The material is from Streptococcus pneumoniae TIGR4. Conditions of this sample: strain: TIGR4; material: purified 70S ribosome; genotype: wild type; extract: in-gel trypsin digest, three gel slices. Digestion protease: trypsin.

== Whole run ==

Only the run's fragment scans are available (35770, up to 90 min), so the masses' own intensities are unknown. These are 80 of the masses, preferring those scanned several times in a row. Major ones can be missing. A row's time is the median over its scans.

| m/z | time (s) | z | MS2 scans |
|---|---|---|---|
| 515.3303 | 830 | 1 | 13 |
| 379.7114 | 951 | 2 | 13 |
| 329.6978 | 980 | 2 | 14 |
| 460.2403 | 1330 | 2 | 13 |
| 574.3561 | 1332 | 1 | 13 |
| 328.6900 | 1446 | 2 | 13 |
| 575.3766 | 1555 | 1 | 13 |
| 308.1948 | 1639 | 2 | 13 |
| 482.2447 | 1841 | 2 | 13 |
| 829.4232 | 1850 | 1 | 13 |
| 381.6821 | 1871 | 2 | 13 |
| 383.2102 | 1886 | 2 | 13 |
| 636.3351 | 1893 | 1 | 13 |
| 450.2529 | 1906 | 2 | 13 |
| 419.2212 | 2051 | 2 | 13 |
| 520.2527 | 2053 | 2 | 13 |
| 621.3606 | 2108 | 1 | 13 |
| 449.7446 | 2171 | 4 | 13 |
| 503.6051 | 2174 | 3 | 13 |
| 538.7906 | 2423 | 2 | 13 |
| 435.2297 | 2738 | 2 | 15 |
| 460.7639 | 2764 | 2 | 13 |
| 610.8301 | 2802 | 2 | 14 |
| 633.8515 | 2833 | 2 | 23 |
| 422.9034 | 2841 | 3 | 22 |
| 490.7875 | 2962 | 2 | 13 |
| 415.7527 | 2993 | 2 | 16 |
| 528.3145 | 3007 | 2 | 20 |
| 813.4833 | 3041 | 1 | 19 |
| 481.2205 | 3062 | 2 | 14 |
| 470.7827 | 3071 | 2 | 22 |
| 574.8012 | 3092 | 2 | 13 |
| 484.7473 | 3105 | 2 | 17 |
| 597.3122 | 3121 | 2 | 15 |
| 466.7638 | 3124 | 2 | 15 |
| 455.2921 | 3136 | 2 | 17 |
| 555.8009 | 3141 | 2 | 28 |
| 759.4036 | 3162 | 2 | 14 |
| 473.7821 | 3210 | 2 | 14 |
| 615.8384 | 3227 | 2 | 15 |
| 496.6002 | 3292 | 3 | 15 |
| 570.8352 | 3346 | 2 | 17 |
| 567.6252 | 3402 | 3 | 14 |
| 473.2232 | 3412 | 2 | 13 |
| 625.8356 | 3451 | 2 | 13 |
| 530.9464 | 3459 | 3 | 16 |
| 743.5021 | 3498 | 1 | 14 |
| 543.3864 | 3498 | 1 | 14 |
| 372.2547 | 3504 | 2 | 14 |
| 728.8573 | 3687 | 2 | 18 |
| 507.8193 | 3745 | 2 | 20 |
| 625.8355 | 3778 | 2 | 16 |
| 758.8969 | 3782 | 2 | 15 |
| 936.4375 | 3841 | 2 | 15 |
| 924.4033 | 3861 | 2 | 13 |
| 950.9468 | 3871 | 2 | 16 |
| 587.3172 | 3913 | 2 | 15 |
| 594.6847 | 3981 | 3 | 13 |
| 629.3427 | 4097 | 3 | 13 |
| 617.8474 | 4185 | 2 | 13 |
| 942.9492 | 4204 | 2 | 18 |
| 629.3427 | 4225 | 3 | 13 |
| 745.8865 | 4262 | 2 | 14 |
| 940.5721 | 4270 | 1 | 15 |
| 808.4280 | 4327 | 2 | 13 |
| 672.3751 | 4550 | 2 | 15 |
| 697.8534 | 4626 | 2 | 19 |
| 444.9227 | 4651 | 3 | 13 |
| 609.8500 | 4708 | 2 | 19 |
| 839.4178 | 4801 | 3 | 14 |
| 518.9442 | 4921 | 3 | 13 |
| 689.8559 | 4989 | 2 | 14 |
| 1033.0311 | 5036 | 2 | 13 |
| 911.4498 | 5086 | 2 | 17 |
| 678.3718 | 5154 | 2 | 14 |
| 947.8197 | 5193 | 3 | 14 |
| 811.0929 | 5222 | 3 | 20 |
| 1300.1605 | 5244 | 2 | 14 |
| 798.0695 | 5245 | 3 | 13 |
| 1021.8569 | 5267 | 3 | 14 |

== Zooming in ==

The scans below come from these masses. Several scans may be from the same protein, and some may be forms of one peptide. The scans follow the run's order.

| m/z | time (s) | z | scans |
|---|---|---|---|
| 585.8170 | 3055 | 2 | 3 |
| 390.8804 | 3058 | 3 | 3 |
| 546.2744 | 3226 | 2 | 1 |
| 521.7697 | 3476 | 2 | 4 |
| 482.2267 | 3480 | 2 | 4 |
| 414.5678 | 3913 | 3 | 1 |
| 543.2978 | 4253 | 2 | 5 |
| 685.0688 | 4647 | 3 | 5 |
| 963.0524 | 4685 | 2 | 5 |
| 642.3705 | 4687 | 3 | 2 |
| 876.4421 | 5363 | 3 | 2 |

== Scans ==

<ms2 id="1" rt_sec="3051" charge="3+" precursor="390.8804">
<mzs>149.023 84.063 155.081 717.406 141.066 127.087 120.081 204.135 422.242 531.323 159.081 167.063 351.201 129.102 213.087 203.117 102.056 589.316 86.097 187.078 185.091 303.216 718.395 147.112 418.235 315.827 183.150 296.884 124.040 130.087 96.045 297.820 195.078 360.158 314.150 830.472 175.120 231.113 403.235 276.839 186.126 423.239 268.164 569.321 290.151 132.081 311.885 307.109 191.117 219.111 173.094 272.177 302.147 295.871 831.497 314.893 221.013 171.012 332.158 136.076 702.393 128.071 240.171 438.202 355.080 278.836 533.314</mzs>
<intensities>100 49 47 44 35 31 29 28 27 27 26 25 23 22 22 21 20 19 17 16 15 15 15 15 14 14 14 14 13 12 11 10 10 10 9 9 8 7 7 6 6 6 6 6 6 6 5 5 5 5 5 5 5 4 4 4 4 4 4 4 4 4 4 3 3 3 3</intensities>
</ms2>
Proposed peptide: GEGPIWIDRK (secure)
From: Uncharacterized protein (SP_1145, A0A0H2UQ82)
Fragment ions: y1 = 147.11, y2 = 303.22, y3 = 418.24, y4 = 531.32, y5 = 717.41, y6 = 830.47, y1-H2O = 129.10, y1-NH3 = 130.09, imm. L/I = 86.10, imm. E = 102.06

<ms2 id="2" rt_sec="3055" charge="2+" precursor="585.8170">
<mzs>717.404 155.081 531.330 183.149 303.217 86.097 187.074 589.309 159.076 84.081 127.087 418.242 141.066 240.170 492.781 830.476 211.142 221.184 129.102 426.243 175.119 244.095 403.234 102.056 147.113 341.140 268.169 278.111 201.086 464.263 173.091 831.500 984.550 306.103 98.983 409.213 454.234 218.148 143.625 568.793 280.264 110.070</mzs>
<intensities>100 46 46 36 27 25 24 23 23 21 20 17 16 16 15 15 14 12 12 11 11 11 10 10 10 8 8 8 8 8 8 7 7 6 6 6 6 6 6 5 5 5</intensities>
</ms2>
Same neutral mass as scan 1, in a different charge state and at about the same time. Recurring here: scan 1's y1, y2, y3, y4, y5 and y6.
Proposed peptide: GEGPIWIDRK (secure)
From: Uncharacterized protein (SP_1145, A0A0H2UQ82)
Fragment ions: y1 = 147.11, y2 = 303.22, y3 = 418.24, y4 = 531.33, y5 = 717.40, y6 = 830.48, y8 = 984.55, y8^2 = 492.78, b2 = 187.07, b3 = 244.10, b4 = 341.14, b5 = 454.23, y1-H2O = 129.10, a2 = 159.08, internal GP-CO = 127.09, internal GP = 155.08, internal GPI = 268.17, imm. K-NH3 = 84.08, imm. L/I = 86.10, imm. E = 102.06

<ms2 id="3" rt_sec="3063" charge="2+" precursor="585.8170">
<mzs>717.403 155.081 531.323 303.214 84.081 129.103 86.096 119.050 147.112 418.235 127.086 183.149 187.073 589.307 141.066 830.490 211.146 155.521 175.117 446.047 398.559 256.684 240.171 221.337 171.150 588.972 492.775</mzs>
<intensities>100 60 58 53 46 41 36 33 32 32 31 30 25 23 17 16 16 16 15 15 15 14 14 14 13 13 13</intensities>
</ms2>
The same precursor as scan 2 and at about the same time. The peaks in common include that scan's b2, y1, y2, y3, y4, y5 and y6.
Proposed peptide: GEGPIWIDRK (secure)
From: Uncharacterized protein (SP_1145, A0A0H2UQ82)
Fragment ions: y1 = 147.11, y2 = 303.21, y3 = 418.24, y4 = 531.32, y5 = 717.40, y6 = 830.49, b2 = 187.07, y1-H2O = 129.10, internal GP-CO = 127.09, internal GP = 155.08, internal PI-CO = 183.15, internal PI = 211.15, imm. K-NH3 = 84.08, imm. L/I = 86.10

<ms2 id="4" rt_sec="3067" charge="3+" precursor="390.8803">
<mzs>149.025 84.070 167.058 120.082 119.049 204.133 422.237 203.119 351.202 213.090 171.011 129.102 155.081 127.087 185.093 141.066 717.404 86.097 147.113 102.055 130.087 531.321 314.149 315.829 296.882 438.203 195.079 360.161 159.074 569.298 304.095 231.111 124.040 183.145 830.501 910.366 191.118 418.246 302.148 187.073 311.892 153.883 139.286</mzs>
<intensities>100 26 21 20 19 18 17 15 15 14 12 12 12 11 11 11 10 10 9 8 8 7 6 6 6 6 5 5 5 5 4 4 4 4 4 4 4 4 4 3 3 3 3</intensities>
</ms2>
The same precursor as scan 1 and at about the same time. The peaks in common include that scan's y1, y3, y4 and y5.
Proposed peptide: GEGPIWIDRK (probable)
From: Uncharacterized protein (SP_1145, A0A0H2UQ82)
Fragment ions: y1 = 147.11, y3 = 418.25, y4 = 531.32, y5 = 717.40, y6 = 830.50, b2 = 187.07, y1-H2O = 129.10, y1-NH3 = 130.09, a2 = 159.07, imm. L/I = 86.10, imm. E = 102.06

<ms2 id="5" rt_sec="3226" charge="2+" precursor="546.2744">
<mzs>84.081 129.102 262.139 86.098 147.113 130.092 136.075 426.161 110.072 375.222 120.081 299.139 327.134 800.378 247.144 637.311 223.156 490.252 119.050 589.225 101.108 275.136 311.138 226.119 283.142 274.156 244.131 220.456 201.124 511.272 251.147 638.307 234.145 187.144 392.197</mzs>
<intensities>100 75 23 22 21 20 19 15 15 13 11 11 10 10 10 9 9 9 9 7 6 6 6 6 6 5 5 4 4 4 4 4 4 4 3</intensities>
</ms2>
Proposed peptide: KYYFDIDK (secure)
From: Uncharacterized protein (SP_1145, A0A0H2UQ82)
Fragment ions: y1 = 147.11, y2 = 262.14, y3 = 375.22, y4 = 490.25, y5 = 637.31, y6 = 800.38, y1-H2O = 129.10, y2-H2O = 244.13, b2-H2O = 274.16, b2-NH3 = 275.14, a1 = 101.11, internal YFD = 426.16, internal YYFD = 589.23, imm. K-NH3 = 84.08, imm. L/I = 86.10, imm. F = 120.08, imm. Y = 136.08

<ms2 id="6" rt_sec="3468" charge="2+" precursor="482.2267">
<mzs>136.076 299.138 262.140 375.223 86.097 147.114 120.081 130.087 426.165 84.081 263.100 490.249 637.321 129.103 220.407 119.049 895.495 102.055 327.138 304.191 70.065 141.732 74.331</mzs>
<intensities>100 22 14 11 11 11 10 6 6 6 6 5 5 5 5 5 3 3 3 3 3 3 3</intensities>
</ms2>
Compared with scan 5, this peptide measures about 128.10 Da lighter. The peaks in common include scan 5's y1, y2, y3, y4 and y5.
Proposed peptide: YYFDIDK (secure)
From: Uncharacterized protein (SP_1145, A0A0H2UQ82)
Fragment ions: y1 = 147.11, y2 = 262.14, y3 = 375.22, y4 = 490.25, y5 = 637.32, b2 = 327.14, y1-H2O = 129.10, y1-NH3 = 130.09, a2 = 299.14, internal FD = 263.10, internal YFD = 426.17, imm. K-NH3 = 84.08, imm. L/I = 86.10, imm. F = 120.08, imm. Y = 136.08

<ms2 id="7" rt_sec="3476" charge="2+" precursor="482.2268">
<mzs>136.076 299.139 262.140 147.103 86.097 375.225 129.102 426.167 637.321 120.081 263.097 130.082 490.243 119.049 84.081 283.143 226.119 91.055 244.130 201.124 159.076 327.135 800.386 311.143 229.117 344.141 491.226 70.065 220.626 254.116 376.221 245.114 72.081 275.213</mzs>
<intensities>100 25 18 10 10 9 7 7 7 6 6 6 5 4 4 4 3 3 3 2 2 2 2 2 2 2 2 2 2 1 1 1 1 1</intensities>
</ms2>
Same precursor as scan 6 and at about the same time. Recurring here: scan 6's b2, y2, y3 and y5.
Proposed peptide: YYFDIDK (secure)
From: Uncharacterized protein (SP_1145, A0A0H2UQ82)
Fragment ions: y2 = 262.14, y3 = 375.23, y5 = 637.32, y6 = 800.39, b2 = 327.14, y1-H2O = 129.10, y2-H2O = 244.13, y2-NH3 = 245.11, a2 = 299.14, internal DI-CO = 201.12, internal DI = 229.12, internal YFD = 426.17, imm. K-NH3 = 84.08, imm. L/I = 86.10, imm. F = 120.08, imm. Y = 136.08

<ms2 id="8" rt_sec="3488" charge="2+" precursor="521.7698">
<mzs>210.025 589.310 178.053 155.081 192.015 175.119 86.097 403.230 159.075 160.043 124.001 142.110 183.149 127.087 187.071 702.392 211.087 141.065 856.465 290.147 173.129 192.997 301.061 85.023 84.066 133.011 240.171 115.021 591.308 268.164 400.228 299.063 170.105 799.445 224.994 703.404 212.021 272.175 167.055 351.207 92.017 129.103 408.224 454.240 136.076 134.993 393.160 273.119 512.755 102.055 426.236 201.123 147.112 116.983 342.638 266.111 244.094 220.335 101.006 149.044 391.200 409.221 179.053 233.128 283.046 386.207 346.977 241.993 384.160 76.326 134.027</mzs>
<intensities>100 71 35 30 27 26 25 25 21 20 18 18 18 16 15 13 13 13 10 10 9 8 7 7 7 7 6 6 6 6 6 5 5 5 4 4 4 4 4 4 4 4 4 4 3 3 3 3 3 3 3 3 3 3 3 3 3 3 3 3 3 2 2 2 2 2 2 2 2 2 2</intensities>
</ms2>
Against scan 4, the neutral mass is about 128.09 Da lighter. The peaks in common include scan 4's b2. Moved by the same mass: that scan's y3 to 290.15 (y2 here), y4 to 403.23 (y3 here), y5 to 589.31 (y4 here), y6 to 702.39 (y5 here).
Proposed peptide: GEGPIWIDR (secure)
From: Uncharacterized protein (SP_1145, A0A0H2UQ82)
Fragment ions: y1 = 175.12, y2 = 290.15, y3 = 403.23, y4 = 589.31, y5 = 702.39, y6 = 799.45, y6^2 = 400.23, y7 = 856.47, b2 = 187.07, b3 = 244.09, y2-NH3 = 273.12, y3-NH3 = 386.21, a2 = 159.08, internal GPI = 268.16, imm. L/I = 86.10, imm. E = 102.06

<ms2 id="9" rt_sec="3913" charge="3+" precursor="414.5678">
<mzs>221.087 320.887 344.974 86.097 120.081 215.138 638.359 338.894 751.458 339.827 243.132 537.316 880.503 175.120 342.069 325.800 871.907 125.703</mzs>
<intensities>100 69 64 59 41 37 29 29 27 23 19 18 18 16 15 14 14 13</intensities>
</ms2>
Proposed peptide: TFIELTSFKR (secure)
From: Uncharacterized protein (SP_1145, A0A0H2UQ82)
Fragment ions: y1 = 175.12, y4 = 537.32, y5 = 638.36, y6 = 751.46, y7 = 880.50, imm. L/I = 86.10, imm. F = 120.08

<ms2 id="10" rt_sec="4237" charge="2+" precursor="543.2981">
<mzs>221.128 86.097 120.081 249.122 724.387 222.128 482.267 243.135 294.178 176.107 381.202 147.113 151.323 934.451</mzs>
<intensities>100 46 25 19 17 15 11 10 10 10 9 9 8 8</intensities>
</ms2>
Proposed peptide: TFIELTSFK (secure)
From: Uncharacterized protein (SP_1145, A0A0H2UQ82)
Fragment ions: y1 = 147.11, y2 = 294.18, y4 = 482.27, y6 = 724.39, b2 = 249.12, a2 = 221.13, internal IE = 243.14, imm. L/I = 86.10, imm. F = 120.08

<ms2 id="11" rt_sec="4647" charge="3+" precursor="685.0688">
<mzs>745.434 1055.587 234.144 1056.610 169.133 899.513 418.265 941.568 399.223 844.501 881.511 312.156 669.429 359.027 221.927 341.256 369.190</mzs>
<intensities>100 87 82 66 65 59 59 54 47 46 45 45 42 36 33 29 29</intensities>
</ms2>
Proposed peptide: KIVNTLETVGGPVDVLAISK (probable)
From: Uncharacterized protein (SP_1145, A0A0H2UQ82)
Fragment ions: y2 = 234.14, y4 = 418.27, y7 = 745.43, y8 = 844.50, y9 = 941.57, b3 = 341.26, b6 = 669.43, b8 = 899.51, b8-H2O = 881.51, internal PVD = 312.16, internal DVLA = 399.22

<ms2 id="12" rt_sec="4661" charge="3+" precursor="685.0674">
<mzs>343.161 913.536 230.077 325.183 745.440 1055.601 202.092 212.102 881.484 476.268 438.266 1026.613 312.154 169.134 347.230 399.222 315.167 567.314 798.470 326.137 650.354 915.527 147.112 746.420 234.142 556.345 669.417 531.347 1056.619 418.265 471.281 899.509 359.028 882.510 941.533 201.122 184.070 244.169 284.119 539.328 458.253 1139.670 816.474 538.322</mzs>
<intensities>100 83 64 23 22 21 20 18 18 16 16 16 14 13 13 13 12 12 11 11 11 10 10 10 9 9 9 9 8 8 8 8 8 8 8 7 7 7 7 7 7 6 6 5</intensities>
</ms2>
Same precursor as scan 11 and at about the same time. Shared peaks include that scan's b6, b8, y2, y4 and y7.
Proposed peptide: KIVNTLETVGGPVDVLAISK (secure)
From: Uncharacterized protein (SP_1145, A0A0H2UQ82)
Fragment ions: y1 = 147.11, y2 = 234.14, y3 = 347.23, y4 = 418.27, y5 = 531.35, y7 = 745.44, y9^2 = 471.28, b5 = 556.35, b6 = 669.42, b7 = 798.47, b8 = 899.51, b10 = 1055.60, y4-NH3^2 = 201.12, b4-NH3 = 438.27, b5-H2O = 538.32, b5-NH3 = 539.33, b8-NH3 = 882.51, internal GGP = 212.10, internal PVD = 312.15, internal DVLA = 399.22

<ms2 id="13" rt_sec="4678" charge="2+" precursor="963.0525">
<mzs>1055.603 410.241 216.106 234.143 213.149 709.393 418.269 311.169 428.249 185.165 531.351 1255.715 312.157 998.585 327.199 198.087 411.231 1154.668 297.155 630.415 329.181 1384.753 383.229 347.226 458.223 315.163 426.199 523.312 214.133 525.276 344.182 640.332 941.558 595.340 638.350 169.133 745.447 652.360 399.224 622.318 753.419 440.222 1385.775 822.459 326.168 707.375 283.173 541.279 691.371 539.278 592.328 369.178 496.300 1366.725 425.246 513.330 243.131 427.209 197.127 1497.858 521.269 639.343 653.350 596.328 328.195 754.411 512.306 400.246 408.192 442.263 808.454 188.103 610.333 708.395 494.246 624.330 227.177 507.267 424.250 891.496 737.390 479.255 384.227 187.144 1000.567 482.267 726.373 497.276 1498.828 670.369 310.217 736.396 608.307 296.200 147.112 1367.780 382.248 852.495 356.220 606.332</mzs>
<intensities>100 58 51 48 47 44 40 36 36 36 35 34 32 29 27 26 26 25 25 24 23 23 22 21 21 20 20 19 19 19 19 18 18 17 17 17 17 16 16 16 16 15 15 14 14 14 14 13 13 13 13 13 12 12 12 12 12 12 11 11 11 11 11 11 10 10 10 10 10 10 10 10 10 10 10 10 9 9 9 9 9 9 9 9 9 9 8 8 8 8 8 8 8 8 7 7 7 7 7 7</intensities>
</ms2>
Compared with scan 12, this peptide measures about 128.09 Da lighter. Recurring here: scan 12's y1, y2, y3, y4, y5 and y7. Shifted by that mass: that scan's b5 to 428.25 (b4 here), b7 to 670.37 (b6 here).
Proposed peptide: IVNTLETVGGPVDVLAISK (secure)
From: Uncharacterized protein (SP_1145, A0A0H2UQ82)
Fragment ions: y1 = 147.11, y2 = 234.14, y3 = 347.23, y4 = 418.27, y5 = 531.35, y6 = 630.42, y7 = 745.45, y9 = 941.56, y10 = 998.59, y11 = 1055.60, y12 = 1154.67, y13 = 1255.72, y14 = 1384.75, y15 = 1497.86, b3 = 327.20, b4 = 428.25, b6 = 670.37, y4-H2O = 400.25, y5-H2O = 513.33, y14-H2O = 1366.73, b4-H2O = 410.24, b5-H2O = 523.31, b6-H2O = 652.36, b6-NH3 = 653.35, b7-H2O = 753.42, b8-H2O = 852.50, a2 = 185.17, internal VNT-H2O = 297.16, internal VGGP = 311.17, internal VNT = 315.16, internal TLE-H2O = 326.17, internal NTL = 329.18, internal TLE = 344.18, internal DVLA = 399.22, internal NTLE = 458.22, internal PVDVLA = 595.34

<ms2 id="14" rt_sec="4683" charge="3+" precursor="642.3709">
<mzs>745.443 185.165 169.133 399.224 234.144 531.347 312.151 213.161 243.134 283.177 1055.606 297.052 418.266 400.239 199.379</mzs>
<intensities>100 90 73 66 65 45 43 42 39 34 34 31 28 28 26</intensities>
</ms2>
The same neutral mass as scan 13, at another charge and at about the same time. Shared peaks include that scan's y2, y4, y5, y7 and y11.
Proposed peptide: IVNTLETVGGPVDVLAISK (probable)
From: Uncharacterized protein (SP_1145, A0A0H2UQ82)
Fragment ions: y2 = 234.14, y4 = 418.27, y5 = 531.35, y7 = 745.44, y11 = 1055.61, b2 = 213.16, a2 = 185.17, internal LE = 243.13, internal DVLA = 399.22

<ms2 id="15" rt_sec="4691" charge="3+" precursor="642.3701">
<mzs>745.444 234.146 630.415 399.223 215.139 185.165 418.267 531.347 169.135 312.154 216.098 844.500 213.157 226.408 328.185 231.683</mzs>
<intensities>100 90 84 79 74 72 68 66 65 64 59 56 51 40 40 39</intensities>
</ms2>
Same neutral mass as scan 13, at another charge and at about the same time. The peaks in common include scan 13's y2, y4, y5, y6 and y7.
Proposed peptide: IVNTLETVGGPVDVLAISK (probable)
From: Uncharacterized protein (SP_1145, A0A0H2UQ82)
Fragment ions: y2 = 234.15, y4 = 418.27, y5 = 531.35, y6 = 630.42, y7 = 745.44, y8 = 844.50, b2 = 213.16, a2 = 185.17, internal TL = 215.14, internal NT = 216.10, internal PVD = 312.15, internal DVL = 328.19, internal DVLA = 399.22

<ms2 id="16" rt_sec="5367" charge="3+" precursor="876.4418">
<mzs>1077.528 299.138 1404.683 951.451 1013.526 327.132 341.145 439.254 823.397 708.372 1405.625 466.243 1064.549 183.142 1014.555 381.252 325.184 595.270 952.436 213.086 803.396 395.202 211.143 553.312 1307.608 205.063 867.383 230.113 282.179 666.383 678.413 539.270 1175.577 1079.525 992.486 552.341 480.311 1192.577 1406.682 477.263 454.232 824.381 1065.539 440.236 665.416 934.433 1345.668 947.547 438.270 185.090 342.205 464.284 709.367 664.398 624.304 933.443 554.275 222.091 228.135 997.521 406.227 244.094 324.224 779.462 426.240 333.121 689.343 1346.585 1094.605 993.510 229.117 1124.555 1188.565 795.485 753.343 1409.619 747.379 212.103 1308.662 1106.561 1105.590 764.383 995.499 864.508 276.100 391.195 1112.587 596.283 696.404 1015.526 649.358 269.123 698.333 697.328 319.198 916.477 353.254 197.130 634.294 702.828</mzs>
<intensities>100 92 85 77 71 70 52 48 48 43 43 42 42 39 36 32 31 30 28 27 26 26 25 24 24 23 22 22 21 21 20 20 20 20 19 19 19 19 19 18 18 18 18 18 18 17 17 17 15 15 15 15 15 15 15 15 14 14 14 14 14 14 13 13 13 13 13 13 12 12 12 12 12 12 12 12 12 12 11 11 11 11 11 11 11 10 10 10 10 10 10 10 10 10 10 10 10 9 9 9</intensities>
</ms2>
Proposed peptide: YYINPIIDLIGM(ox)QPLNEM(ox)ASTAK (secure)
From: Uncharacterized protein (SP_1145, A0A0H2UQ82)
Fragment ions: y3 = 319.20, y4 = 406.23, y5 = 477.26, y6 = 624.30, y7 = 753.34, y8 = 867.38, y10 = 1077.53, y10^2 = 539.27, y13 = 1409.62, b2 = 327.13, b6 = 764.38, b9 = 1105.59, y7-CH4SO = 689.34, y10-CH4SO = 1013.53, y11-NH3 = 1188.57, b5-NH3 = 634.29, b6-NH3 = 747.38, a2 = 299.14

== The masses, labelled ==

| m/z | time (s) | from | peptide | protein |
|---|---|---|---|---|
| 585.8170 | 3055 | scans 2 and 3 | GEGPIWIDRK | Uncharacterized protein (A0A0H2UQ82) |
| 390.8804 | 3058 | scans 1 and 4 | GEGPIWIDRK | Uncharacterized protein (A0A0H2UQ82) |
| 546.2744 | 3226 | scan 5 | KYYFDIDK | Uncharacterized protein (A0A0H2UQ82) |
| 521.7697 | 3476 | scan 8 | GEGPIWIDR | Uncharacterized protein (A0A0H2UQ82) |
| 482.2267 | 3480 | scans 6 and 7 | YYFDIDK | Uncharacterized protein (A0A0H2UQ82) |
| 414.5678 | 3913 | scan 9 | TFIELTSFKR | Uncharacterized protein (A0A0H2UQ82) |
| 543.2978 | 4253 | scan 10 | TFIELTSFK | Uncharacterized protein (A0A0H2UQ82) |
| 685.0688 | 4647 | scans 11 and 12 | KIVNTLETVGGPVDVLAISK | Uncharacterized protein (A0A0H2UQ82) |
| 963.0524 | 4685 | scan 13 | IVNTLETVGGPVDVLAISK | Uncharacterized protein (A0A0H2UQ82) |
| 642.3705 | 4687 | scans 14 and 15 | IVNTLETVGGPVDVLAISK | Uncharacterized protein (A0A0H2UQ82) |
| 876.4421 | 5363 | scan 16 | YYINPIIDLIGM(ox)QPLNEM(ox)ASTAK | Uncharacterized protein (A0A0H2UQ82) |

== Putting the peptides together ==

- Scans 1, 2, 3, 4, 5, 6, 7, 8, 9, 10, 11, 12, 13, 14, 15 and 16: 9 peptides of Uncharacterized protein (SP_1145, A0A0H2UQ82). These scans cover residues 317-386 of its 396 residues.